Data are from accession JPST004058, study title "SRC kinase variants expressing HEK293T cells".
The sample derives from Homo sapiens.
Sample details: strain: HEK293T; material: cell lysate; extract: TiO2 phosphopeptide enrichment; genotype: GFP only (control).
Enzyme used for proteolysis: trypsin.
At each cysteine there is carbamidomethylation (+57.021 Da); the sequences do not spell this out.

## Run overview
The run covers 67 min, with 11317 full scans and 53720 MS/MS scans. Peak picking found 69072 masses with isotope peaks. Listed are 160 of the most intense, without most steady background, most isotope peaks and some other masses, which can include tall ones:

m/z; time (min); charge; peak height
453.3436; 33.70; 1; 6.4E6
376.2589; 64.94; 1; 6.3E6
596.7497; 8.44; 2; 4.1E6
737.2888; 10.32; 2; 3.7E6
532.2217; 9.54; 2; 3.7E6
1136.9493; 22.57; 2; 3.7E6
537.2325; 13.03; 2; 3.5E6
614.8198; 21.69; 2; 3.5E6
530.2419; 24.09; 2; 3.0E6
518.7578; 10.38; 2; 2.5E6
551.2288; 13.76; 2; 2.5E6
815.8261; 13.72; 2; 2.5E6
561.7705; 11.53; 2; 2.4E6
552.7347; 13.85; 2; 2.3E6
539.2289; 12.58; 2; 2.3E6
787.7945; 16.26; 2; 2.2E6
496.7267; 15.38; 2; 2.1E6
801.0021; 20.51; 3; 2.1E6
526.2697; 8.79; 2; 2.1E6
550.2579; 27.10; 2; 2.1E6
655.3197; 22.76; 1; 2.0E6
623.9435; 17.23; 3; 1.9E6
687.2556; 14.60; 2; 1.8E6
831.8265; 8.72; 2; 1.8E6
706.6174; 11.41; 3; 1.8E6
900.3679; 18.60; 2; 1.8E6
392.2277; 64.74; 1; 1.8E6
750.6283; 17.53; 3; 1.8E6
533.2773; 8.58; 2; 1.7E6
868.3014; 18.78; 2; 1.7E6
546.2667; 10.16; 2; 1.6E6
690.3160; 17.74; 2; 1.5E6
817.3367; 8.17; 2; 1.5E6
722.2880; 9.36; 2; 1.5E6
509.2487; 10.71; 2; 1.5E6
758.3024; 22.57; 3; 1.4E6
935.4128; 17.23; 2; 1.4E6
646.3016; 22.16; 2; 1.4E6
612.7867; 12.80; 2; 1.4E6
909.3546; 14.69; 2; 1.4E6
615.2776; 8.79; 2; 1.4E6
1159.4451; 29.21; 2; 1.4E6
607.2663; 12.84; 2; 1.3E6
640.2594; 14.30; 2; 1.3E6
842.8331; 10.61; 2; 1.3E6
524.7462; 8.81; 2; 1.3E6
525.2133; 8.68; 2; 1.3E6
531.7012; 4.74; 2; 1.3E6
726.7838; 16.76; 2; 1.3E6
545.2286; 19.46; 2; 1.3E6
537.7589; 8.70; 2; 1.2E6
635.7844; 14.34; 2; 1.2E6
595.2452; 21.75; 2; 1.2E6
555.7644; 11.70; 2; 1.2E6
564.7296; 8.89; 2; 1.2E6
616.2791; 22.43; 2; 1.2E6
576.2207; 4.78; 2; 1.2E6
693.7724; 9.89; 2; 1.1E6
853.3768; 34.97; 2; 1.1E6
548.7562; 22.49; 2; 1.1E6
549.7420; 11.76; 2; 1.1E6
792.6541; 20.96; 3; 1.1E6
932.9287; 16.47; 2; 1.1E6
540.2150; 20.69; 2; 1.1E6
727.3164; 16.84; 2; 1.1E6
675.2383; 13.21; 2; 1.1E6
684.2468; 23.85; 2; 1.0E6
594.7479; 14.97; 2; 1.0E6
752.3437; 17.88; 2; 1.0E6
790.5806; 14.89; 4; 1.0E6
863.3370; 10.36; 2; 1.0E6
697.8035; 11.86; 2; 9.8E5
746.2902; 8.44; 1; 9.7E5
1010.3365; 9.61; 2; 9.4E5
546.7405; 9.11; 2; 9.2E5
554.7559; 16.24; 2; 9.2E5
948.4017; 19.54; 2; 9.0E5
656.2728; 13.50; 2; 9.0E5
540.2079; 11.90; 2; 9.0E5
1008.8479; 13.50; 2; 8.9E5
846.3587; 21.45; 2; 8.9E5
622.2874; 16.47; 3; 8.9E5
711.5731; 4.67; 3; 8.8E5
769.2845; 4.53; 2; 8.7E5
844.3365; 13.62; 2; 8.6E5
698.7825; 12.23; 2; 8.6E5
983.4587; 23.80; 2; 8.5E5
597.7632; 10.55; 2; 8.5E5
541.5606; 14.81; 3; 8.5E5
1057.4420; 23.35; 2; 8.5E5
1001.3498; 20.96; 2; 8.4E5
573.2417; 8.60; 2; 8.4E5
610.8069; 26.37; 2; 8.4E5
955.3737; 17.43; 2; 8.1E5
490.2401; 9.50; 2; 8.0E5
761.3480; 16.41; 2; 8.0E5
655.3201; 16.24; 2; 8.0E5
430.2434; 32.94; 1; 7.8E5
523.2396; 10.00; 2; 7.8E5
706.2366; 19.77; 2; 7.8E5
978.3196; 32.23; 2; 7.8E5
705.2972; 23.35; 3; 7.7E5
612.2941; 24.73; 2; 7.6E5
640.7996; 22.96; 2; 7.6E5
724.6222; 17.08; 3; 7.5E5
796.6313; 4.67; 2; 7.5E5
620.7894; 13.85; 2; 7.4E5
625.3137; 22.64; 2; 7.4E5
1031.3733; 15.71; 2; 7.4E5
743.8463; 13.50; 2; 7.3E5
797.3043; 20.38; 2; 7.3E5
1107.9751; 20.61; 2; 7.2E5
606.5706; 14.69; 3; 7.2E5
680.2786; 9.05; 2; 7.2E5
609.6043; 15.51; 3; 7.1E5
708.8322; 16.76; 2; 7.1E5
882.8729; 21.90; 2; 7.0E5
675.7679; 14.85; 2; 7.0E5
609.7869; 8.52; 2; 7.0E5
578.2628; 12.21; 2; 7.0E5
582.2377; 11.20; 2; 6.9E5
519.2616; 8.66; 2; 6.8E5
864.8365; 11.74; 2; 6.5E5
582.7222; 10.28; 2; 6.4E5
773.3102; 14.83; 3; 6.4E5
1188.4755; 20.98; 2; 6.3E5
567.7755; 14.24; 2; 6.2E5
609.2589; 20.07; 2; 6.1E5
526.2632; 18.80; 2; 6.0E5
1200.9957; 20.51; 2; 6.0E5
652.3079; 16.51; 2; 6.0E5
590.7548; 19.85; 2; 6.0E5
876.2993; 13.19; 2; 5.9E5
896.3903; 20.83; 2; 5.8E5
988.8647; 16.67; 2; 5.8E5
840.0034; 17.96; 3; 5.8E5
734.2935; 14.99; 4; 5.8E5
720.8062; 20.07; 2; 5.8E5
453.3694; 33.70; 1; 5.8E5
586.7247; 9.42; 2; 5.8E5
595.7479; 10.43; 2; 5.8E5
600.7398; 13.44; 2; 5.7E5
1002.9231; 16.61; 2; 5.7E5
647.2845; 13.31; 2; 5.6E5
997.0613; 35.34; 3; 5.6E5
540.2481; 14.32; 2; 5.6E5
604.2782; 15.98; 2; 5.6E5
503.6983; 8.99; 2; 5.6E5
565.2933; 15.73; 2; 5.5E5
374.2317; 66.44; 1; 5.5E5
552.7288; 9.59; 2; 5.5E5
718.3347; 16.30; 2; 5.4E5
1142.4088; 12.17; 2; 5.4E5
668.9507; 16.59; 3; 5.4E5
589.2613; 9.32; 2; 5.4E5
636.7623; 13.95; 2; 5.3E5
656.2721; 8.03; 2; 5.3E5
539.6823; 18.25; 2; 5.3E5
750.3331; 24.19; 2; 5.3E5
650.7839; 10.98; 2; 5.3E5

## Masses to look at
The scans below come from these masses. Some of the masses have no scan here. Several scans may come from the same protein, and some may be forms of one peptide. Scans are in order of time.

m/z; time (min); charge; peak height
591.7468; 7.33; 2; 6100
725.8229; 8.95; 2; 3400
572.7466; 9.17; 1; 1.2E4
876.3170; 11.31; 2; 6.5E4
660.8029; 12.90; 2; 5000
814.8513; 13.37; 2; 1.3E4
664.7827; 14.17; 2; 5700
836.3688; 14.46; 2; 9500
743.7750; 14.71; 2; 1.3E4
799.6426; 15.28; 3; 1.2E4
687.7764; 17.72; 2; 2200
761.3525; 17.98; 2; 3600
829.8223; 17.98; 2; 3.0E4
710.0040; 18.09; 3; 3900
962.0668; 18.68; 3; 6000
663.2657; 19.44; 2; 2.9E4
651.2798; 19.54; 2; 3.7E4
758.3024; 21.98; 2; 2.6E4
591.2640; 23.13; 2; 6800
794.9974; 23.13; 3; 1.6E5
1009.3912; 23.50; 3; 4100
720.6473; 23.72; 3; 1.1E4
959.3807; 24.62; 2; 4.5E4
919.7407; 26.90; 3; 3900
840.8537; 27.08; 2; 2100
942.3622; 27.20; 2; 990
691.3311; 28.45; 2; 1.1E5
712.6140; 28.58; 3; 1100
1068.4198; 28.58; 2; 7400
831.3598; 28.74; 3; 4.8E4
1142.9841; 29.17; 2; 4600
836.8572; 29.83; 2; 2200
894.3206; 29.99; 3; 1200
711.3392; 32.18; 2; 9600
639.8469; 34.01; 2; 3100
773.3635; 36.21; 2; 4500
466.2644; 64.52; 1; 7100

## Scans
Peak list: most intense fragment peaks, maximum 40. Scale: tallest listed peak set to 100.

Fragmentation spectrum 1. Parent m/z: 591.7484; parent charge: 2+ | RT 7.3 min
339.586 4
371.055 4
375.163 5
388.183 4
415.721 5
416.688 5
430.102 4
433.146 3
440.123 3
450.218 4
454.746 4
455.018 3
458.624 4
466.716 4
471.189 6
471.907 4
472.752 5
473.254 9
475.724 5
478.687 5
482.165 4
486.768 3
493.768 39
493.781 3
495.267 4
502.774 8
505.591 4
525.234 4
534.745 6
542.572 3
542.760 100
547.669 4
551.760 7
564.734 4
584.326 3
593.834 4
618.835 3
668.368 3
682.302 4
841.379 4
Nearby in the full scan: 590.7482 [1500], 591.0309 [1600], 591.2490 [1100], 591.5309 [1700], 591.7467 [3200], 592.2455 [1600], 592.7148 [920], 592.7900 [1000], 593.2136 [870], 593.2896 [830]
Peptide candidates: no confident match

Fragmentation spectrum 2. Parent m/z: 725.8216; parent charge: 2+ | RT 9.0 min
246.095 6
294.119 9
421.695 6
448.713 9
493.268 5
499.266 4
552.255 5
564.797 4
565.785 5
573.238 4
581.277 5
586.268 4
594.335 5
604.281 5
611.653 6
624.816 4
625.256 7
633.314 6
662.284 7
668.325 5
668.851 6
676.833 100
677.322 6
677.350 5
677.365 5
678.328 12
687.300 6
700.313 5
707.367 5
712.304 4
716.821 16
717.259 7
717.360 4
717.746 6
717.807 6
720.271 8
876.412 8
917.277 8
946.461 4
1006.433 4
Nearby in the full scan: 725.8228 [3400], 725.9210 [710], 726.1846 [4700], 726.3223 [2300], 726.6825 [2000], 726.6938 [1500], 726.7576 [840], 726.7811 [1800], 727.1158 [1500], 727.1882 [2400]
Peptide candidates:
* SHS[+79.9663]LSQHTATSSK (favoured, 65%)
* S[+79.9663]HSLSQHTATSSK (outside chance, 30%)
The site of the modification is ambiguous.
Source protein: Nuclear pore complex protein Nup153 (NUP153, P49790)
Ion assignments (first sequence):
| m/z | ion |
|---|---|
| 676.833 | p-H3PO4^2+ |
| 716.821 | p-H2O^2+ |
| 294.119 | b3-H3PO4 |
| 720.271 | b6 |
| 633.314 | y12-H3PO4^2+ |
| 493.268 | y5 |
| 564.797 | y11-H3PO4^2+ |
| 946.461 | y9 |

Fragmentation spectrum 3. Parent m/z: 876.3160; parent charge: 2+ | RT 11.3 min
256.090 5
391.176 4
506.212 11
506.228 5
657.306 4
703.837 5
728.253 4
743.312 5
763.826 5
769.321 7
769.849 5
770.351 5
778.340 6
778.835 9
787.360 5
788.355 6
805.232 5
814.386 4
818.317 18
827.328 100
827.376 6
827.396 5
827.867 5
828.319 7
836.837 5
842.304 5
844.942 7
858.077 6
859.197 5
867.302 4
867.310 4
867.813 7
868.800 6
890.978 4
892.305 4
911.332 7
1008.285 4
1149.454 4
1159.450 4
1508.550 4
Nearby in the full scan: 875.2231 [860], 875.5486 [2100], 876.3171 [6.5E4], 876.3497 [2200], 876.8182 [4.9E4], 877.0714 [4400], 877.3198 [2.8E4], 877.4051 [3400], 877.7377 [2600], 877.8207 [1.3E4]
Peptide candidates:
* KFDHESS[+79.9663]PGT[+79.9663]DEDK (favoured, 65%)
* KFDHES[+79.9663]SPGT[+79.9663]DEDK (outside chance, 15%)
* KFDHES[+79.9663]S[+79.9663]PGTDEDK (outside chance, 10%)
The site of the modification is ambiguous.
Source protein: Peptidyl-prolyl cis-trans isomerase G (PPIG, Q13427)
Ion assignments (first sequence):
| m/z | ion |
|---|---|
| 827.328 | p-H3PO4^2+ |
| 506.212 | y4 |
| 911.332 | b7 |
| 867.813 | p-NH3^2+ |
| 743.312 | y7-H3PO4 |
| 657.306 | b5 |
| 391.176 | y3 |
| 867.310 | p-H2O^2+ |
| 1008.285 | y8 |

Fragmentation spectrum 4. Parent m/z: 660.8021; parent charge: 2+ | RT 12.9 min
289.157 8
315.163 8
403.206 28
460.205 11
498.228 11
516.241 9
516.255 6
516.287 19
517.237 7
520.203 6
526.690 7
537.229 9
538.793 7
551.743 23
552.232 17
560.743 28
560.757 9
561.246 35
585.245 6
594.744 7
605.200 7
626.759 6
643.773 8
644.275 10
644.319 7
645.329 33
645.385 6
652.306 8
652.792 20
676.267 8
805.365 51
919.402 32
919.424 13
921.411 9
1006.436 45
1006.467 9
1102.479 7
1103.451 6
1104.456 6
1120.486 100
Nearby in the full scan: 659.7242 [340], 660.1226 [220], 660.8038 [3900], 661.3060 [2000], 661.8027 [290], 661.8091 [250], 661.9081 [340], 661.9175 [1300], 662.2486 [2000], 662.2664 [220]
Peptide candidates:
* TVNSNCEINNR (secure, 99%)
Source protein: Pericentriolar material 1 protein (PCM1, Q15154)
Ion assignments:
| m/z | ion |
|---|---|
| 1120.486 | y9 |
| 805.365 | y6 |
| 1006.436 | y8 |
| 561.246 | y9^2+ isotope |
| 645.329 | y5 |
| 919.402 | y7 |
| 403.206 | y3 |
| 560.743 | y9^2+ |
| 551.743 | y9-H2O^2+ |
| 516.287 | y4 |
| 552.232 | y9-NH3^2+ |
| 460.205 | y7^2+ |
| 498.228 | b5-H2O |
| 516.241 | b5 |
| 676.267 | b6 |
| 315.163 | b3 |
| 289.157 | y2 |
| 1102.479 | y9-H2O |
| 1104.456 | y9-NH3 isotope |
| 1103.451 | y9-NH3 |

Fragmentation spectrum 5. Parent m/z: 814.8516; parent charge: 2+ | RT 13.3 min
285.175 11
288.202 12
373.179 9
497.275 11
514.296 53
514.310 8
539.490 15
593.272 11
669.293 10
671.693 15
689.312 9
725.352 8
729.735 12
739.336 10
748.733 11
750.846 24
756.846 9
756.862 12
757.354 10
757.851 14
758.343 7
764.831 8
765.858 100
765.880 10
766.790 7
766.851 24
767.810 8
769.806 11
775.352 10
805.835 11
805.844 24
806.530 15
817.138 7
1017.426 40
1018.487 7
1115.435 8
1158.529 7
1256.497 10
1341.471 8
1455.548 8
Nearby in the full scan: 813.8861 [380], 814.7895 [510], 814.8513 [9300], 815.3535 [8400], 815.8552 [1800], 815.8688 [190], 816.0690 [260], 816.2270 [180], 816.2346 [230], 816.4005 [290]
Peptide candidates:
* RTDANESSSS[+79.9663]PEIR (uncertain, 50%)
* anything else (uncertain, 50%)
Source protein: Lethal(3)malignant brain tumor-like protein 3 (L3MBTL3, Q96JM7), if the peptide is right
Ion assignments:
| m/z | ion |
|---|---|
| 765.858 | p-H3PO4^2+ |
| 514.296 | y4 |
| 1017.426 | b10-H3PO4 |
| 805.844 | p-H2O^2+ |
| 288.202 | y2 |
| 497.275 | y4-NH3 |
| 669.293 | b6-H2O |
| 1256.497 | y11 |
| 373.179 | b3 |
| 1341.471 | b12 |
| 1455.548 | y13-NH3 |
| 1158.529 | y11-H3PO4 |

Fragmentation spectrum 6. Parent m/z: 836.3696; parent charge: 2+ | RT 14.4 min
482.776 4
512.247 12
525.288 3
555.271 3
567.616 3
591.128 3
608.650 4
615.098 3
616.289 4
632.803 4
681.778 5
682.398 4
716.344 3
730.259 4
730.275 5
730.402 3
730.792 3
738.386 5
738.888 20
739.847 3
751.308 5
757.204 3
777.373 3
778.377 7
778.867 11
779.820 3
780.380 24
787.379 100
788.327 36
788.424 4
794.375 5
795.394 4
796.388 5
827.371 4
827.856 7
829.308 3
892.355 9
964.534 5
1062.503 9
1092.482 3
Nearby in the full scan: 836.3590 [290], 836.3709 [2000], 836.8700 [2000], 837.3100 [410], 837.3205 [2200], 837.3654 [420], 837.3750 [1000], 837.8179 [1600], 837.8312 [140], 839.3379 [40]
Peptide candidates:
* LGASNS[+79.9663]PGQPNS[+79.9663]VKR (favoured, 70%)
* LGAS[+79.9663]NSPGQPNS[+79.9663]VKR (outside chance, 15%)
The site of the modification is ambiguous.
Source protein: RNA-binding protein 25 (RBM25, P49756)
Ion assignments (first sequence):
| m/z | ion |
|---|---|
| 787.379 | p-H3PO4^2+ |
| 780.380 | y6 |
| 512.247 | b6-H3PO4 |
| 892.355 | b9 |
| 1062.503 | y9 |
| 827.856 | p-NH3^2+ |
| 794.375 | b9-H3PO4 |
| 751.308 | y13^2+ |
| 964.534 | y9-H3PO4 |
| 682.398 | y6-H3PO4 |
| 779.820 | y14^2+ |

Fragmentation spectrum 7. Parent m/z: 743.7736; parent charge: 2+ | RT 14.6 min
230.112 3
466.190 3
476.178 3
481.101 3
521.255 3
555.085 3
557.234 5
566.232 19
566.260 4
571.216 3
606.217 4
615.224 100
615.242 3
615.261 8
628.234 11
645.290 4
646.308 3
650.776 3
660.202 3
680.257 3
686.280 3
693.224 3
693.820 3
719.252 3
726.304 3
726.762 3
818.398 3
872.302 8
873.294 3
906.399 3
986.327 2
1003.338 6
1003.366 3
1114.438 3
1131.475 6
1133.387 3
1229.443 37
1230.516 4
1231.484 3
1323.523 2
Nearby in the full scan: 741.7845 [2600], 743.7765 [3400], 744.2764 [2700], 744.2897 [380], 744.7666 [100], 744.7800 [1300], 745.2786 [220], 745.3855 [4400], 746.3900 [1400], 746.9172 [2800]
Peptide candidates:
* EQPEMEDANS[+79.9663]EK (probable, 90%)
Source protein: Serine/threonine-protein kinase PRP4 homolog (PRP4K, Q13523)
Ion assignments:
| m/z | ion |
|---|---|
| 615.224 | y10^2+ |
| 1229.443 | y10 |
| 566.232 | y10-H3PO4^2+ |
| 628.234 | y5 |
| 872.302 | y7 |
| 1003.338 | y8 |
| 1131.475 | y10-H3PO4 |
| 606.217 | y10-H2O^2+ |
| 645.290 | y6-H3PO4 |
| 466.190 | b4-H2O |
| 615.242 | b5 |
| 230.112 | a2 |
| 986.327 | y8-NH3 |

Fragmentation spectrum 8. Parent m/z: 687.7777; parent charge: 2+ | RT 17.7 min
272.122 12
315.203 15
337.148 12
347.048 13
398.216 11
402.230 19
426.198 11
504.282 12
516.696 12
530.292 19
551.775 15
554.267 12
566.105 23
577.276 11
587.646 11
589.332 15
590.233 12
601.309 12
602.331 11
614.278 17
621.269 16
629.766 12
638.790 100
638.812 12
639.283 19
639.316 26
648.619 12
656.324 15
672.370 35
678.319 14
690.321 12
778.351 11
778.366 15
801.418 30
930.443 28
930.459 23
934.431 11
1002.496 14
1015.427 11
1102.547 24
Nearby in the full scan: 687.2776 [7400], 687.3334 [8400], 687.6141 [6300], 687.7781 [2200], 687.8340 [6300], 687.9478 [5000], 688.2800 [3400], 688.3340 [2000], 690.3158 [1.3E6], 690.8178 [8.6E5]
Peptide candidates:
* WSS[+79.9663]GVGGSGGGSSGR (outside chance, 30%)
* WS[+79.9663]SGVGGSGGGSSGR (outside chance, 30%)
* anything else (uncertain, 40%)
The site of the modification is ambiguous.
Source protein: E3 ubiquitin-protein ligase UBR5 (UBR5, O95071), if the peptide is right
Ion assignments (first sequence):
| m/z | ion |
|---|---|
| 638.790 | p-H3PO4^2+ |
| 778.351 | y10 |
| 577.276 | y7 |
| 934.431 | y12 |
Likely also present: GDVTAEEAAGASPAK [z=2] - b3 272.122, y3 315.203, y6 530.292, y8 672.370, y10 930.459

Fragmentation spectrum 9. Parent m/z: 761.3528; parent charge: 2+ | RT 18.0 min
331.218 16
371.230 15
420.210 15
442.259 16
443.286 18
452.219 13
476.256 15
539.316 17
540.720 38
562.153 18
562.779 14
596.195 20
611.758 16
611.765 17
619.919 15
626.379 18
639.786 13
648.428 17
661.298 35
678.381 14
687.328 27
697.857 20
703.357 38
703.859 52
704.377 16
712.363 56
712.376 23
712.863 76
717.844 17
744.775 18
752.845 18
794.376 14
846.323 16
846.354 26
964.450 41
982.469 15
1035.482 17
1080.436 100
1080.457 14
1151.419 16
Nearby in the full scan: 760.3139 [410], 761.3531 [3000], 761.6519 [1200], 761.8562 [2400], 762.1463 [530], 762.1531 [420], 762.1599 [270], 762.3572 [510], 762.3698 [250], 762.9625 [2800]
Peptide candidates:
* SLVAAPHS[+79.9663]SSSSPSK (outside chance, 35%)
* SLVAAPHSS[+79.9663]SSSPSK (outside chance, 15%)
* SLVAAPHSSSSS[+79.9663]PSK (outside chance, 15%)
* SLVAAPHSSSS[+79.9663]SPSK (outside chance, 15%)
* anything else (outside chance, 20%)
The site of the modification is ambiguous.
Source protein: GTPase-activating protein and VPS9 domain-containing protein 1 (GAPVD1, Q14C86), if the peptide is right
Ion assignments (first sequence):
| m/z | ion |
|---|---|
| 1080.436 | y10 |
| 712.863 | p-H3PO4^2+ isotope |
| 712.363 | p-H3PO4^2+ |
| 540.720 | y10^2+ |
| 661.298 | y13^2+ |
| 752.845 | p-NH3^2+ |
| 717.844 | y14^2+ |
| 539.316 | b6 |
| 846.323 | y8 |
| 611.758 | y12^2+ |
| 442.259 | b5 |
| 982.469 | y10-H3PO4 |
| 371.230 | b4 |
| 562.779 | y12-H3PO4^2+ |

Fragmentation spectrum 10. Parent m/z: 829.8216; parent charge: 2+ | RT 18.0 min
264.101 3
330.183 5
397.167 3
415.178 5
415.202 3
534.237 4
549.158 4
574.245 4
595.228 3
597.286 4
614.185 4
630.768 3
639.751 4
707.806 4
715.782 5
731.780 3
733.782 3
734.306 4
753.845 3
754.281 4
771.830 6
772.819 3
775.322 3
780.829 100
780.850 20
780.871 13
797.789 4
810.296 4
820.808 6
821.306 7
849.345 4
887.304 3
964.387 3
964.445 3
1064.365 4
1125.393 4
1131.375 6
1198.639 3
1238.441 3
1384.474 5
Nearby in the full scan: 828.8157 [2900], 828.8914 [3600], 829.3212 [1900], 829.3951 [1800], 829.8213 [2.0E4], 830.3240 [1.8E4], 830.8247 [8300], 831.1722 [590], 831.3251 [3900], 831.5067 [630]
Peptide candidates:
* HDGRESFES[+79.9663]EEEK (uncertain, 50%)
* HDGRES[+79.9663]FESEEEK (uncertain, 40%)
The site of the modification is ambiguous.
Source protein: Zinc finger CCHC domain-containing protein 2 (ZCCHC2, Q9C0B9)
Ion assignments (first sequence):
| m/z | ion |
|---|---|
| 780.829 | p-H3PO4^2+ |
| 821.306 | p-NH3^2+ |
| 820.808 | p-H2O^2+ |
| 415.178 | b7^2+ |
| 1064.365 | y8 |
| 534.237 | y4 |
| 1125.393 | b9 |

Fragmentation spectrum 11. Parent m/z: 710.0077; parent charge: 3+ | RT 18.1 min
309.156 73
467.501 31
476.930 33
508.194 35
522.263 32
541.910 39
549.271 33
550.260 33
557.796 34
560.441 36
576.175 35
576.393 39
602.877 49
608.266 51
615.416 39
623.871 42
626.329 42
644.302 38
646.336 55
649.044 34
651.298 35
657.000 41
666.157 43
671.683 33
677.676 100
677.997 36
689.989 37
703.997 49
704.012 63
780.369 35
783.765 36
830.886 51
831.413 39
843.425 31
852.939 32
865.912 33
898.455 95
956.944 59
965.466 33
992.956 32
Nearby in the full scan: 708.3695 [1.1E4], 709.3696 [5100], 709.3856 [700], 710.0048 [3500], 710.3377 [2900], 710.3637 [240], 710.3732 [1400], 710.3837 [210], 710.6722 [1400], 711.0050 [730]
Peptide candidates:
* PTQAAGPSS[+79.9663]PQKPPTPEETK (outside chance, 35%)
* PTQAAGPS[+79.9663]SPQKPPTPEETK (outside chance, 15%)
* anything else (uncertain, 50%)
The site of the modification is ambiguous.
Source protein: DNA repair protein XRCC1 (XRCC1, P18887), if the peptide is right
Ion assignments (first sequence):
| m/z | ion |
|---|---|
| 898.455 | y8 |
| 309.156 | b3-H2O |
| 956.944 | y18-NH3^2+ |
| 703.997 | p-H2O^3+ |
| 626.329 | y11^2+ |
| 651.298 | int(PPTPEE) |
| 865.912 | y16^2+ |
| 965.466 | y18^2+ |

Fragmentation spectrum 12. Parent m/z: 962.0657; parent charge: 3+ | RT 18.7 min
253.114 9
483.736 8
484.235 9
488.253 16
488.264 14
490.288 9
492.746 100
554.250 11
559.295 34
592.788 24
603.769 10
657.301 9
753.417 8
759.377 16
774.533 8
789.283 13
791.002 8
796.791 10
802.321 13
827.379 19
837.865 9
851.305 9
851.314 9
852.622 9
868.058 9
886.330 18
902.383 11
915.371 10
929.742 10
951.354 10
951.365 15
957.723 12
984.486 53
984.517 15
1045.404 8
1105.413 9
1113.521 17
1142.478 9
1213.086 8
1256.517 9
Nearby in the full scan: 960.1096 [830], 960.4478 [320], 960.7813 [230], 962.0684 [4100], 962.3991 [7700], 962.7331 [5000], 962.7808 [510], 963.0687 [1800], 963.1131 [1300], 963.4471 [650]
Peptide candidates:
* [+42.0106]-TTES[+79.9663]GSDSESKPDQEAEPQEAAGAQGR (outside chance, 25%)
* [+42.0106]-TTESGSDS[+79.9663]ESKPDQEAEPQEAAGAQGR (outside chance, 20%)
* [+42.0106]-TTESGS[+79.9663]DSESKPDQEAEPQEAAGAQGR (outside chance, 15%)
* [+42.0106]-TTESGSDSES[+79.9663]KPDQEAEPQEAAGAQGR (outside chance, 10%)
* anything else (outside chance, 30%)
The site of the modification is ambiguous.
Source protein: Band 4.1-like protein 3 (EPB41L3, Q9Y2J2), if the peptide is right
Ion assignments (first sequence):
| m/z | ion |
|---|---|
| 492.746 | y10^2+ |
| 984.486 | y10 |
| 559.295 | y6 |
| 592.788 | y12^2+ |
| 827.379 | y16^2+ |
| 886.330 | b16^2+ |
| 1113.521 | y11 |
| 488.253 | y5 |
| 759.377 | y8 |
| 789.283 | b8-H3PO4 |
| 657.301 | y13^2+ |
| 484.235 | y10-NH3^2+ |
| 483.736 | y10-H2O^2+ |

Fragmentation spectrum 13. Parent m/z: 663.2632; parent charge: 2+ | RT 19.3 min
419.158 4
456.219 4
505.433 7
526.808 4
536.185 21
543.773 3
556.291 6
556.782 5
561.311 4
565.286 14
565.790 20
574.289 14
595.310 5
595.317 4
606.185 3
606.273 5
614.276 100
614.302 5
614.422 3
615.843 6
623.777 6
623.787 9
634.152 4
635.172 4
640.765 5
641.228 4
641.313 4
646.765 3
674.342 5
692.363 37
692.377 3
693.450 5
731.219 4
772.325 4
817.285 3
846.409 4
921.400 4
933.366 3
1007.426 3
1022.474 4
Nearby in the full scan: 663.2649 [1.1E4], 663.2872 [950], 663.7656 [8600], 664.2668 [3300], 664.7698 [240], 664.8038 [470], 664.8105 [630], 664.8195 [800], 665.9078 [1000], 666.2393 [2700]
Peptide candidates:
* RS[+79.9663]ET[+79.9663]PPHWR (probable, 90%)
Source protein: Peptidyl-prolyl cis-trans isomerase G (PPIG, Q13427)
Ion assignments:
| m/z | ion |
|---|---|
| 614.276 | p-H3PO4^2+ |
| 692.363 | y5 |
| 536.185 | b4-H3PO4 |
| 595.310 | y4 |
| 634.152 | b4 |
| 731.219 | b5 |

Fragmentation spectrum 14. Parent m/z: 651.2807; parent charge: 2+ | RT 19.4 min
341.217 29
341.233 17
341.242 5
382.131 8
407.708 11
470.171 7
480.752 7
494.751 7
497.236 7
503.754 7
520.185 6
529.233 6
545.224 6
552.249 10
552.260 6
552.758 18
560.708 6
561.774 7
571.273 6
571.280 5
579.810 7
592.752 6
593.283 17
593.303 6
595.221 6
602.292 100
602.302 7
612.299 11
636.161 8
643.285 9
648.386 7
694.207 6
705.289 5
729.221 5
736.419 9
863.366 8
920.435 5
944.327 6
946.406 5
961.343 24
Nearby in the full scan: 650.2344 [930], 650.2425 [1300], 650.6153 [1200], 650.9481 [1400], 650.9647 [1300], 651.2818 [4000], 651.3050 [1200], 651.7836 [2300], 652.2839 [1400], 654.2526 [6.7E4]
Peptide candidates:
* [-17.0265]-QSNS[+79.9663]SSGLHPPK (uncertain, 45%)
* [-17.0265]-QSNSSS[+79.9663]GLHPPK (outside chance, 25%)
* [-17.0265]-QSNSS[+79.9663]SGLHPPK (outside chance, 15%)
* anything else (outside chance, 15%)
The site of the modification is ambiguous.
Source protein: DmX-like protein 1 (DMXL1, Q9Y485)
Ion assignments (first sequence):
| m/z | ion |
|---|---|
| 602.292 | p-H3PO4^2+ |
| 341.217 | y3 |
| 961.343 | b9 |
| 552.249 | y10^2+ |
| 382.131 | b4-H3PO4 |
| 863.366 | b9-H3PO4 |
| 636.161 | b6-H2O |
| 648.386 | y6 |
| 944.327 | b9-NH3 |
| 529.233 | b11-H3PO4^2+ |

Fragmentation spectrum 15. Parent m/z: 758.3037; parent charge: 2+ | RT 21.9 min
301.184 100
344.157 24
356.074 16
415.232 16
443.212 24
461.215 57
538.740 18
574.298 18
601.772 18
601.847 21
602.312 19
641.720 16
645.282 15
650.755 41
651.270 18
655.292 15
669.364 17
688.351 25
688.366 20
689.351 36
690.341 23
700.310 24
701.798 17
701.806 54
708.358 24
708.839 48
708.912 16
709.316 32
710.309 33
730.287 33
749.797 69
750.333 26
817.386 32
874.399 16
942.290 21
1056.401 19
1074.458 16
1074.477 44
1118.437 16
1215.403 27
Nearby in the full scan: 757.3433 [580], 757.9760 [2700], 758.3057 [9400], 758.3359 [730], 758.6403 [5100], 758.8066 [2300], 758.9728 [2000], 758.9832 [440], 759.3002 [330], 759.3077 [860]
Peptide candidates:
* TNQGS[+79.9663]MENLCPGK (secure, 99%)
Source protein: Inositol hexakisphosphate and diphosphoinositol-pentakisphosphate kinase 1 (PPIP5K1, Q6PFW1)
Ion assignments:
| m/z | ion |
|---|---|
| 301.184 | y3 |
| 749.797 | p-NH3^2+ |
| 461.215 | y4 |
| 1074.477 | y10-H3PO4 |
| 650.755 | y11^2+ |
| 730.287 | b7-H3PO4 |
| 709.316 | p-H3PO4^2+ |
| 817.386 | y7 |
| 1215.403 | b10 |
| 688.351 | y6 |
| 344.157 | b3 |
| 942.290 | b8 |
| 601.772 | y11-H3PO4^2+ |
| 574.298 | y5 |

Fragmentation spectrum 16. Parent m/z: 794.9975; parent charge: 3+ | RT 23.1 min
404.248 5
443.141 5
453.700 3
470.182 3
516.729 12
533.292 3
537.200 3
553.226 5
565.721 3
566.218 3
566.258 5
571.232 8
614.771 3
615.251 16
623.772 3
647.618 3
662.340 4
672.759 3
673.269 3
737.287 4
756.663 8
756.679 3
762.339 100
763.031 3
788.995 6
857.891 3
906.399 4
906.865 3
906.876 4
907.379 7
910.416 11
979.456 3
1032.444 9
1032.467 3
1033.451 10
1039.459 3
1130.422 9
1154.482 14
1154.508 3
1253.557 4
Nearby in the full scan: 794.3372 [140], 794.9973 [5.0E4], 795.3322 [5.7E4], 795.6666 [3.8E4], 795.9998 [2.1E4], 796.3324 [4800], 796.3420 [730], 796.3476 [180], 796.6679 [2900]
Peptide candidates: not identified

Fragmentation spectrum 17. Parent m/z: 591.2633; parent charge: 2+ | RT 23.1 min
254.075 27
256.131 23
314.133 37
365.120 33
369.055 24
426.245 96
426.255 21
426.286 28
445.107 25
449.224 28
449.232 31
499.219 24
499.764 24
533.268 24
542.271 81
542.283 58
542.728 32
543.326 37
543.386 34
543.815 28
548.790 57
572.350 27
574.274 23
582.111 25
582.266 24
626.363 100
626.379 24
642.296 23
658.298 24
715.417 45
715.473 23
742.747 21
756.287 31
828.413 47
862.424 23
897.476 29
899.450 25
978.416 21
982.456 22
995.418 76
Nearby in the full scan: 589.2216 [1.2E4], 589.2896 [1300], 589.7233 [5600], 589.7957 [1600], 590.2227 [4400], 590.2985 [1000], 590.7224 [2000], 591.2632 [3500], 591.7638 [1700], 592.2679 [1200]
Peptide candidates:
* SVS[+79.9663]SDSLGPPR (favoured, 65%)
* anything else (outside chance, 35%)
Source protein: Calmodulin-regulated spectrin-associated protein 3 (CAMSAP3, Q9P1Y5), if the peptide is right
Ion assignments:
| m/z | ion |
|---|---|
| 626.363 | y6 |
| 426.245 | y4 |
| 542.271 | p-H3PO4^2+ |
| 995.418 | y9 |
| 828.413 | y8 |
| 756.287 | b7 |
| 449.224 | y9-H3PO4^2+ |
| 658.298 | b7-H3PO4 |
| 582.266 | p-H2O^2+ |
| 256.131 | b3-H3PO4 |

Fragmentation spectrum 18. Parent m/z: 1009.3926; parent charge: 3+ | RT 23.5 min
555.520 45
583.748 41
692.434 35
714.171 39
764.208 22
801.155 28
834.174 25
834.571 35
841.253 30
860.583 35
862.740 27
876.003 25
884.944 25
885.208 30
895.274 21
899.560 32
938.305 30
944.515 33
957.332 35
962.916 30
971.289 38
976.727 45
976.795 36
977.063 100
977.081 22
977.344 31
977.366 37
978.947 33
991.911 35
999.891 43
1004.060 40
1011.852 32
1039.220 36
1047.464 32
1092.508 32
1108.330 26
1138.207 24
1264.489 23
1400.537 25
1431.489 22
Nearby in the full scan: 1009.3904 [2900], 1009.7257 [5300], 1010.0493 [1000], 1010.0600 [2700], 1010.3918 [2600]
Peptide candidates:
* KDEETEESEY[+79.9663]DSEHENS[+79.9663]EPVTNIR (outside chance, 30%)
* KDEETEESEY[+79.9663]DSEHENSEPVT[+79.9663]NIR (outside chance, 5%)
* anything else (favoured, 65%)
The site of the modification is ambiguous.
Source protein: Pericentriolar material 1 protein (PCM1, Q15154), if the peptide is right
Ion assignments (first sequence):
| m/z | ion |
|---|---|
| 977.063 | p-H3PO4^3+ isotope |
| 976.727 | p-H3PO4^3+ |
| 1400.537 | y23-H3PO4^2+ |

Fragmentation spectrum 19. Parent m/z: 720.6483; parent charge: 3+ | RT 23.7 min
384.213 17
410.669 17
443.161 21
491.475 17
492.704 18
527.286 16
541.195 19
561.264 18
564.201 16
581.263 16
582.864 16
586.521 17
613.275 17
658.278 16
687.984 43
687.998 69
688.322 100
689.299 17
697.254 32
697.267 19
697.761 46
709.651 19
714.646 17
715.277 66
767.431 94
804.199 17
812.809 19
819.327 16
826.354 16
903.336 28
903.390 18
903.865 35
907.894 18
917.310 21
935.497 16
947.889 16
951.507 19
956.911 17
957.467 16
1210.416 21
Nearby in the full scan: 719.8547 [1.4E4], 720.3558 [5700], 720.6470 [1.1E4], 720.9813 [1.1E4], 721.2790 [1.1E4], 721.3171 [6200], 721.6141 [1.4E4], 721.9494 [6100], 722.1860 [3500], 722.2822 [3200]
Peptide candidates:
* LLKPGEEPSEYT[+79.9663]DEEDTK (uncertain, 40%)
* LLKPGEEPSEYTDEEDT[+79.9663]K (outside chance, 35%)
* LLKPGEEPSEY[+79.9663]TDEEDTK (outside chance, 10%)
The site of the modification is ambiguous.
Source protein: Membrane-associated progesterone receptor component 2 (PGRMC2, O15173)
Ion assignments (first sequence):
| m/z | ion |
|---|---|
| 688.322 | p-H3PO4^3+ isotope |
| 767.431 | b7 |
| 697.761 | y11^2+ isotope |
| 687.984 | p-H3PO4^3+ |
| 697.254 | y11^2+ |
| 903.336 | y15^2+ |
| 917.310 | y7 |
| 951.507 | b9 |
| 907.894 | b16-H3PO4^2+ |
| 384.213 | b7^2+ |
| 714.646 | p-H2O^3+ |
| 819.327 | y7-H3PO4 |
| 826.354 | b14-NH3^2+ |
| 947.889 | b16-H2O^2+ |

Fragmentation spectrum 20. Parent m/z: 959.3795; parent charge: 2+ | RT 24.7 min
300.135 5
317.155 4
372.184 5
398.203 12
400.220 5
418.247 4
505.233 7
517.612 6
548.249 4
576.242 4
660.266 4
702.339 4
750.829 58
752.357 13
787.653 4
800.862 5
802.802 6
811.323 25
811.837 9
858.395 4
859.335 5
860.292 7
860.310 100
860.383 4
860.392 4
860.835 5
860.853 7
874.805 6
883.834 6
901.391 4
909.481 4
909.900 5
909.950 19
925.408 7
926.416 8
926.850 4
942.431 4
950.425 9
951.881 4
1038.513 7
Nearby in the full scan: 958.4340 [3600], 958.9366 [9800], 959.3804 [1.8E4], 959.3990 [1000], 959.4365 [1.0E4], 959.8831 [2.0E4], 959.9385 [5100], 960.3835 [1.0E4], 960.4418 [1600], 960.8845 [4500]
Peptide candidates:
* VVPGQFDDADSS[+79.9663]DSENR (uncertain, 45%)
* VVPGQFDDADS[+79.9663]SDSENR (uncertain, 40%)
* anything else (outside chance, 15%)
The site of the modification is ambiguous.
Source protein: Serine/threonine-protein kinase RIO1 (RIOK1, Q9BRS2)
Ion assignments (first sequence):
| m/z | ion |
|---|---|
| 860.310 | y15^2+ |
| 811.323 | y15-H3PO4^2+ |
| 860.853 | y16-H3PO4^2+ |
| 505.233 | y4 |
| 660.266 | int(PGQFDD) |
| 858.395 | b8 |

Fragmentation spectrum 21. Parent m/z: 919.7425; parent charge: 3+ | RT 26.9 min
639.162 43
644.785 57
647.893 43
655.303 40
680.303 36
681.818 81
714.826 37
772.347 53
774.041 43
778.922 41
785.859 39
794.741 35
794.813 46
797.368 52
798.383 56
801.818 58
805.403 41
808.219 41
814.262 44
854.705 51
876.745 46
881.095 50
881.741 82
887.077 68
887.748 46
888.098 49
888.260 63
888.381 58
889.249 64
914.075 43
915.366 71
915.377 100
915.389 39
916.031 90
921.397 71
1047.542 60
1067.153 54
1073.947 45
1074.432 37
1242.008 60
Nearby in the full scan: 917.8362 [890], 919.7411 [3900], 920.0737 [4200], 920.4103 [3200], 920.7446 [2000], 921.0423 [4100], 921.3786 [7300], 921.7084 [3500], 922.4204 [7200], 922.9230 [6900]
Peptide candidates: unidentified

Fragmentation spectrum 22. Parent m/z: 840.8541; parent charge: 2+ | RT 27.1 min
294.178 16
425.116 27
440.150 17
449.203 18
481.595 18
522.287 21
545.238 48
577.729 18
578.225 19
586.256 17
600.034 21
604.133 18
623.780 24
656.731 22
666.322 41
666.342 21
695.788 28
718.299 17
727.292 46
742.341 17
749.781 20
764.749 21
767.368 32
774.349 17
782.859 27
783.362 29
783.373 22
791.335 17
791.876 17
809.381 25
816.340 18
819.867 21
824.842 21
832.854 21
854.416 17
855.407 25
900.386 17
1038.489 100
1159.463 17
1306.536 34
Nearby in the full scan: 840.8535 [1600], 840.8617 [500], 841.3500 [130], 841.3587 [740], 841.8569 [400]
Peptide candidates:
* VQM[+15.9949]TS[+79.9663]PSSTGSPMFK (favoured, 80%)
* VQM[+15.9949]T[+79.9663]SPSSTGSPMFK (outside chance, 15%)
The site of the modification is ambiguous.
Source protein: Nuclear pore complex protein Nup153 (NUP153, P49790)
Ion assignments (first sequence):
| m/z | ion |
|---|---|
| 1038.489 | y10 |
| 545.238 | b5-H3PO4 |
| 727.292 | y13^2+ |
| 666.322 | y6 |
| 1306.536 | y12 |
| 767.368 | y7 |
| 816.340 | b8-H3PO4 |
| 718.299 | y13-H2O^2+ |
| 791.335 | y14^2+ |
| 791.876 | p-H3PO4^2+ |
| 854.416 | y8 |
| 742.341 | y14-H3PO4^2+ |
| 294.178 | y2 |

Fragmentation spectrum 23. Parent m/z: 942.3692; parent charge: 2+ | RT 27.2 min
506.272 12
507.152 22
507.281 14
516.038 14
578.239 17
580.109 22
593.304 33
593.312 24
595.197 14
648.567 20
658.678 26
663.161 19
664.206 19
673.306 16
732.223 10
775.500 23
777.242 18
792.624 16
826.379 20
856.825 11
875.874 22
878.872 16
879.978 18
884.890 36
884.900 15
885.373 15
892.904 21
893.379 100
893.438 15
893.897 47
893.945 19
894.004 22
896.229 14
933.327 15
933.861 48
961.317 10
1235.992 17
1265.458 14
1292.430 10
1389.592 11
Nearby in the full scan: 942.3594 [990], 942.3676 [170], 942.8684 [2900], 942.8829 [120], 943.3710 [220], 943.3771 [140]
Peptide candidates:
* T[+79.9663]HSTSSS[+79.9663]LGSGESPFSR (outside chance, 10%)
* T[+79.9663]HSTSS[+79.9663]SLGSGESPFSR (outside chance, 10%)
* THS[+79.9663]TSSS[+79.9663]LGSGESPFSR (outside chance, 5%)
* THS[+79.9663]TSS[+79.9663]SLGSGESPFSR (outside chance, 5%)
* anything else (favoured, 70%)
The site of the modification is ambiguous.
Source protein: Protein NDRG3 (NDRG3, Q9UGV2), if the peptide is right
Ion assignments (first sequence):
| m/z | ion |
|---|---|
| 893.379 | p-H3PO4^2+ |
| 933.861 | p-NH3^2+ |
| 593.304 | y5 |
| 507.152 | b4 |
| 506.272 | y4 |
| 961.317 | b8 |

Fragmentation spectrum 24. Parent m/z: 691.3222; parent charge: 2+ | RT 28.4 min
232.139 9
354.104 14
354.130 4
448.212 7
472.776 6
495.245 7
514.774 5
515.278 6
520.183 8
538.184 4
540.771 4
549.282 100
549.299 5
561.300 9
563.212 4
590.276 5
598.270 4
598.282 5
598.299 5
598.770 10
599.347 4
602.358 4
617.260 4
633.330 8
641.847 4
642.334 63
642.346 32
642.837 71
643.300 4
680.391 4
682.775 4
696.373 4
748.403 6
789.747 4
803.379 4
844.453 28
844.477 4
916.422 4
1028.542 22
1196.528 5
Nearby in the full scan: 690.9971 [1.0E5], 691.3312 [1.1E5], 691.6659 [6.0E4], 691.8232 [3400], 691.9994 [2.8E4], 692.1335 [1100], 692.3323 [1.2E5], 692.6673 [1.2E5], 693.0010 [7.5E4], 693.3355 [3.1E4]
Peptide candidates:
* SVS[+79.9663]PSPSVLSEGR (secure, 99%)
Source protein: Calcium-dependent secretion activator 2 (CADPS2, Q86UW7)
Ion assignments:
| m/z | ion |
|---|---|
| 549.282 | y11-H3PO4^2+ |
| 642.837 | p-H3PO4^2+ isotope |
| 642.334 | p-H3PO4^2+ |
| 642.346 | y6-H2O |
| 844.453 | y8 |
| 1028.542 | y10 |
| 354.104 | b3 |
| 561.300 | y5 |
| 232.139 | y2 |
| 520.183 | b5-H2O |
| 448.212 | y4 |
| 515.278 | y10^2+ isotope |
| 514.774 | y10^2+ |
| 598.270 | y11^2+ |
| 916.422 | b9-H2O |
| 538.184 | b5 |

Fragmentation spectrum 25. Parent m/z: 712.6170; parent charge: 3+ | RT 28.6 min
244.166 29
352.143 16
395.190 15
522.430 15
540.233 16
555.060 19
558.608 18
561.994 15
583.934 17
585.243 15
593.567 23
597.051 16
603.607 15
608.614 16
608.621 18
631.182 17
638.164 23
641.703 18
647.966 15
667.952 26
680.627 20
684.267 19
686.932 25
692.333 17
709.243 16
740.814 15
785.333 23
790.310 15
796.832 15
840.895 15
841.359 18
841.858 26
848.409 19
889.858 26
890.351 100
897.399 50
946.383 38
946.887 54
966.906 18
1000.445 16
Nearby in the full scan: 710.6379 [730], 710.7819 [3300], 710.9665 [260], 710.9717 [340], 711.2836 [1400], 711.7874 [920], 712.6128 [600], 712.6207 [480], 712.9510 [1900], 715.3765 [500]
Peptide candidates:
* DELAELS[+79.9663]EAES[+79.9663]EGDEKPK (probable, 90%)
Source protein: Chromodomain-helicase-DNA-binding protein 9 (CHD9, Q3L8U1)
Ion assignments:
| m/z | ion |
|---|---|
| 946.887 | y16^2+ isotope |
| 897.399 | y16-H3PO4^2+ |
| 946.383 | y16^2+ |
| 244.166 | y2 |
| 889.858 | y15^2+ |
| 593.567 | y15^3+ |
| 684.267 | y12-H3PO4^2+ |
| 1000.445 | y9-H3PO4 |
| 540.233 | b5-H2O |
| 585.243 | y10^2+ |
| 740.814 | y13-H3PO4^2+ |

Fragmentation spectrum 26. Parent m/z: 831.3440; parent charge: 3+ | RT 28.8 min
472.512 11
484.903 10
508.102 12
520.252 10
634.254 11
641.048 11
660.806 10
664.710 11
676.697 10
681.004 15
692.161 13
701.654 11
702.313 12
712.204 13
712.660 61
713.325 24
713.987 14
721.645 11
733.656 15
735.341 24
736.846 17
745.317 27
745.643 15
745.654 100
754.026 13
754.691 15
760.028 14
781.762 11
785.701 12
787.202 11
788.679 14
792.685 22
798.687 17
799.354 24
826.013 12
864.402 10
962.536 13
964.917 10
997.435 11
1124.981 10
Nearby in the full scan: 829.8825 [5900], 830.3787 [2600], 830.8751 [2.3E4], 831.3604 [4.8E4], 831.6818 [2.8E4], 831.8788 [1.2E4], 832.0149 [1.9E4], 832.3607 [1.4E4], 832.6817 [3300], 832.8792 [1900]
Peptide candidates:
* EEPLS[+79.9663]EEEPCTSTAIAS[+79.9663]PEKK (uncertain, 50%)
* anything else (uncertain, 50%)
Source protein: Nucleolar protein 58 (NOP58, Q9Y2X3), if the peptide is right
Ion assignments:
| m/z | ion |
|---|---|
| 745.317 | y19^3+ |
| 735.341 | y13^2+ |
| 798.687 | p-H3PO4^3+ |

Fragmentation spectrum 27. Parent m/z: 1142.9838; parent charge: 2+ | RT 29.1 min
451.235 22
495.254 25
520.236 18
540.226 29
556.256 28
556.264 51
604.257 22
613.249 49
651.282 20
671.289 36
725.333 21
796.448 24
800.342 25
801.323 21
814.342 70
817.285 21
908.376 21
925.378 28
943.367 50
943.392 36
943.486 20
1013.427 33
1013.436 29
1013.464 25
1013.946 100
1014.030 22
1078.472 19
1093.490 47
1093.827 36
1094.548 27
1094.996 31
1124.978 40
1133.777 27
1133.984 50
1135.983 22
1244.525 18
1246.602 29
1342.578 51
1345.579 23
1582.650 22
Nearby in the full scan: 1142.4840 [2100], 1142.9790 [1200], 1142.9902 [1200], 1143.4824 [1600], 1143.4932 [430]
Peptide candidates:
* EEPLSEEEPCTSTAIAS[+79.9663]PEK with an M+1 precursor (uncertain, 45%)
* anything else (uncertain, 55%)
Source protein: Nucleolar protein 58 (NOP58, Q9Y2X3), if the peptide is right
Ion assignments:
| m/z | ion |
|---|---|
| 1013.946 | y18^2+ isotope |
| 814.342 | b7 |
| 556.264 | b5 |
| 1133.984 | p-NH3^2+ |
| 1093.490 | p-H3PO4^2+ |
| 943.392 | b8 |
| 671.289 | y12^2+ |
| 1013.436 | y18^2+ |
| 925.378 | b8-H2O |
| 800.342 | y14^2+ |
| 1582.650 | y14-NH3 |
| 908.376 | y16^2+ |
| 1244.525 | y11 |

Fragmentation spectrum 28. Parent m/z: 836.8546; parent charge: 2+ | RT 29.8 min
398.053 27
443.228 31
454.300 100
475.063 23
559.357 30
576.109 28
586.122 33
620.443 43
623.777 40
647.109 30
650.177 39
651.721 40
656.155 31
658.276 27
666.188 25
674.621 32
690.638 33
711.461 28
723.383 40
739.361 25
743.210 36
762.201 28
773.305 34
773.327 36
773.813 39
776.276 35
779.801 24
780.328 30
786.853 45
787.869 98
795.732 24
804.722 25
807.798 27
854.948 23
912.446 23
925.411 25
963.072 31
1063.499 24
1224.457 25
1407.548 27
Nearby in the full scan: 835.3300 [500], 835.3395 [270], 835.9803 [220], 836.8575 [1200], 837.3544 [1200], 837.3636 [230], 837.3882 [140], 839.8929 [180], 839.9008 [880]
Peptide candidates:
* KHS[+79.9663]EEAEFT[+79.9663]PPLK (probable, 90%)
Source protein: DNA-directed RNA polymerase I subunit RPA43 (POLR1F, Q3B726)
Ion assignments:
| m/z | ion |
|---|---|
| 454.300 | y4 |
| 787.869 | p-H3PO4^2+ |
| 658.276 | b11-H3PO4^2+ |
| 1407.548 | y11 |

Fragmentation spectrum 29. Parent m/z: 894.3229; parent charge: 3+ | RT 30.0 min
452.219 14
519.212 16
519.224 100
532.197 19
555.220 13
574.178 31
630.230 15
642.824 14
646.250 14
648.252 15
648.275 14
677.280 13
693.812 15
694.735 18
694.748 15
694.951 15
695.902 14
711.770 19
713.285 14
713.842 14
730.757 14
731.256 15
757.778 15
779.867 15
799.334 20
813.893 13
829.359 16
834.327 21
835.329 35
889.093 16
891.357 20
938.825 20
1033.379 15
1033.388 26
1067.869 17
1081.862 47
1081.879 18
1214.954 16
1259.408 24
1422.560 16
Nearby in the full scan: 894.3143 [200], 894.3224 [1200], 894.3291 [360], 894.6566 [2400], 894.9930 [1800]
Peptide candidates:
* DHFY[+79.9663]SDDDAIEADSEGDAEPCDK (favoured, 70%)
* DHFYS[+79.9663]DDDAIEADSEGDAEPCDK (outside chance, 20%)
* anything else (outside chance, 10%)
The site of the modification is ambiguous.
Source protein: RRP15-like protein (RRP15, Q9Y3B9)
Ion assignments (first sequence):
| m/z | ion |
|---|---|
| 519.224 | y4 |
| 1259.408 | b10 |
| 834.327 | y7 |
| 891.357 | y8 |
| 711.770 | y13^2+ |
| 694.735 | b11^2+ |
| 1081.879 | b19^2+ |
| 1214.954 | y21^2+ |
| 1422.560 | y13 |
| 648.275 | y5 |

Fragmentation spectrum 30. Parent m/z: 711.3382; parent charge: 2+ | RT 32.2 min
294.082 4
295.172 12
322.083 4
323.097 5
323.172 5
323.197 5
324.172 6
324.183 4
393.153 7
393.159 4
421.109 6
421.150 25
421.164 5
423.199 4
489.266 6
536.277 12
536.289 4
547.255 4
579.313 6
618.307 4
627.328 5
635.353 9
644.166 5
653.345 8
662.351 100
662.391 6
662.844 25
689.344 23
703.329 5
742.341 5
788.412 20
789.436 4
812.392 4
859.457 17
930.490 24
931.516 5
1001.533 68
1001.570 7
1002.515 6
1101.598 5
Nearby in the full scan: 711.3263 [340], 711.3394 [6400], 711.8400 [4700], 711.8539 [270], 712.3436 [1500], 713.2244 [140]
Peptide candidates:
* S[+79.9663]PGVAAAVAEDGGLK (secure, 99%)
Source protein: DCN1-like protein 5 (DCUN1D5, Q9BTE7)
Ion assignments:
| m/z | ion |
|---|---|
| 662.351 | p-H3PO4^2+ |
| 1001.533 | y11 |
| 421.150 | b4 |
| 930.490 | y10 |
| 689.344 | y7 |
| 788.412 | y8 |
| 859.457 | y9 |
| 536.277 | b7-H3PO4 |
| 635.353 | b8-H3PO4 |
| 393.153 | a4 |
| 489.266 | y5 |
| 579.313 | y13^2+ |
| 323.172 | b4-H3PO4 |
| 322.083 | b3 |
| 618.307 | y6 |
| 294.082 | a3 |

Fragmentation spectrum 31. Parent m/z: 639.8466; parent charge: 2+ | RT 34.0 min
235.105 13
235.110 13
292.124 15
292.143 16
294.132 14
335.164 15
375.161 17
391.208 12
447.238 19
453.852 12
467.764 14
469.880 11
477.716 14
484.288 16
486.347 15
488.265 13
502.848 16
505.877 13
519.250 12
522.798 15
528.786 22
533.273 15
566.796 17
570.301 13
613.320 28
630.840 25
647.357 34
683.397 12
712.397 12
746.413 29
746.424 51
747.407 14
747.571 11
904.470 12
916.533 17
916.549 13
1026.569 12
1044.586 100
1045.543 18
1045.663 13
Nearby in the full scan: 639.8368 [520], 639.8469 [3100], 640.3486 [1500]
Peptide candidates:
* SFGAGIVYHLSK (secure, 99%)
Source protein: Excitatory amino acid transporter 2 (SLC1A2, P43004)
Ion assignments:
| m/z | ion |
|---|---|
| 1044.586 | y10 |
| 746.424 | y6 |
| 647.357 | y5 |
| 630.840 | p-H2O^2+ |
| 1045.543 | b10 |
| 566.796 | b11^2+ |
| 916.533 | y8 |
| 484.288 | y4 |
| 292.124 | b3 |
| 522.798 | y10^2+ |
| 533.273 | b6 |
| 235.110 | b2 |
| 1026.569 | y10-H2O |

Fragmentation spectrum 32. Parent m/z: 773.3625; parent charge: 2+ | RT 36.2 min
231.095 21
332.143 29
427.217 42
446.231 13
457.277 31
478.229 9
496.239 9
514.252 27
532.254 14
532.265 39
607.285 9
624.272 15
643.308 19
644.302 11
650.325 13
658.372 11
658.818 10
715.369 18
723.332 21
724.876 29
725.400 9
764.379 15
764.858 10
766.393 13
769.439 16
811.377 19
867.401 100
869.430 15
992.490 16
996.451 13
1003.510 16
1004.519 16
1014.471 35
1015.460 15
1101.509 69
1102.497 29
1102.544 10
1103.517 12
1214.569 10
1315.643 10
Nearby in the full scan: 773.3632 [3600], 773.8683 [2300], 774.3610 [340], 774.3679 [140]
Peptide candidates:
* TETISFGSVS[+79.9663]PGGVK (secure, 98%)
Source protein: Band 4.1-like protein 3 (EPB41L3, Q9Y2J2)
Ion assignments:
| m/z | ion |
|---|---|
| 867.401 | y9 |
| 1101.509 | y11 |
| 427.217 | b4-H2O |
| 532.265 | b5 |
| 1014.471 | y10 |
| 457.277 | y5 |
| 332.143 | b3 |
| 514.252 | b5-H2O |
| 723.332 | y7 |
| 231.095 | b2 |
| 1004.519 | y11-H3PO4 isotope |
| 1003.510 | y11-H3PO4 |
| 624.272 | y6 |
| 996.451 | y10-H2O |
| 1315.643 | y13 |
| 764.858 | p-NH3^2+ |
| 1214.569 | y12 |

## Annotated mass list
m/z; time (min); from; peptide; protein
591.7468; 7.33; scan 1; no label; -
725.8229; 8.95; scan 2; SHS[+79.9663]LSQHTATSSK (site uncertain); NUP153
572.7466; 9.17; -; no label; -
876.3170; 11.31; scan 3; KFDHESS[+79.9663]PGT[+79.9663]DEDK (site uncertain); PPIG
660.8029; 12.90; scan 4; TVNSNCEINNR; PCM1
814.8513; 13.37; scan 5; RTDANESSSS[+79.9663]PEIR (only a guess); L3MBTL3, if the peptide is right
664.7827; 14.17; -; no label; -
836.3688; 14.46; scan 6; LGASNS[+79.9663]PGQPNS[+79.9663]VKR (site uncertain); RBM25
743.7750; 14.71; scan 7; EQPEMEDANS[+79.9663]EK; PRP4K
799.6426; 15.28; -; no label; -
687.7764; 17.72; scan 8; WSS[+79.9663]GVGGSGGGSSGR (only a guess); UBR5, if the peptide is right
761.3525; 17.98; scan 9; SLVAAPHS[+79.9663]SSSSPSK (only a guess); GAPVD1, if the peptide is right
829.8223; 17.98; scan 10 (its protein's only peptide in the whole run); HDGRESFES[+79.9663]EEEK (site uncertain); ZCCHC2 (rests on one peptide)
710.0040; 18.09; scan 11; PTQAAGPSS[+79.9663]PQKPPTPEETK (only a guess); XRCC1, if the peptide is right
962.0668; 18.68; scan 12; [+42.0106]-TTES[+79.9663]GSDSESKPDQEAEPQEAAGAQGR (only a guess); EPB41L3, if the peptide is right
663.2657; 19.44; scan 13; RS[+79.9663]ET[+79.9663]PPHWR; PPIG
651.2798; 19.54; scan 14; [-17.0265]-QSNS[+79.9663]SSGLHPPK (site uncertain); DMXL1
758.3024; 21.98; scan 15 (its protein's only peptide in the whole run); TNQGS[+79.9663]MENLCPGK; PPIP5K1 (rests on one peptide)
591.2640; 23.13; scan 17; SVS[+79.9663]SDSLGPPR (uncertain); CAMSAP3, if the peptide is right
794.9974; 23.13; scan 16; no label; -
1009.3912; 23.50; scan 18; KDEETEESEY[+79.9663]DSEHENS[+79.9663]EPVTNIR (only a guess); PCM1, if the peptide is right
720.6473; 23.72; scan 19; LLKPGEEPSEYT[+79.9663]DEEDTK (site uncertain); PGRMC2
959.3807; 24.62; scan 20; VVPGQFDDADSS[+79.9663]DSENR (site uncertain); RIOK1
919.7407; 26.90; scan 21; no label; -
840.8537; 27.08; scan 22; VQM[+15.9949]TS[+79.9663]PSSTGSPMFK (site uncertain); NUP153
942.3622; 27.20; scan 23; T[+79.9663]HSTSSS[+79.9663]LGSGESPFSR (only a guess); NDRG3, if the peptide is right
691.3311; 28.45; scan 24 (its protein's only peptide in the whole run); SVS[+79.9663]PSPSVLSEGR; CADPS2 (rests on one peptide)
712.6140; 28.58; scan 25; DELAELS[+79.9663]EAES[+79.9663]EGDEKPK; CHD9
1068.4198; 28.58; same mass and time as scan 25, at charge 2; DELAELS[+79.9663]EAES[+79.9663]EGDEKPK; CHD9
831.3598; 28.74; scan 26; EEPLS[+79.9663]EEEPCTSTAIAS[+79.9663]PEKK (uncertain); NOP58, if the peptide is right
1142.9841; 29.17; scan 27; EEPLSEEEPCTSTAIAS[+79.9663]PEK with an M+1 precursor (only a guess); NOP58, if the peptide is right
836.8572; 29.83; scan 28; KHS[+79.9663]EEAEFT[+79.9663]PPLK; POLR1F
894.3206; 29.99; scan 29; DHFY[+79.9663]SDDDAIEADSEGDAEPCDK (site uncertain); RRP15
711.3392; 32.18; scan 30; S[+79.9663]PGVAAAVAEDGGLK; DCUN1D5
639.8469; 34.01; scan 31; SFGAGIVYHLSK; SLC1A2
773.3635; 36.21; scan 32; TETISFGSVS[+79.9663]PGGVK; EPB41L3
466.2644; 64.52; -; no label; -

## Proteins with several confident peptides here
- Scans 2 and 22: 2 peptides of Nuclear pore complex protein Nup153 (NUP153, P49790). These scans cover residues 215-227 and 512-526 of its 1475 residues.
- Scans 3 and 13: 2 peptides of Peptidyl-prolyl cis-trans isomerase G (PPIG, Q13427). These scans cover residues 355-363 and 739-752 of its 754 residues.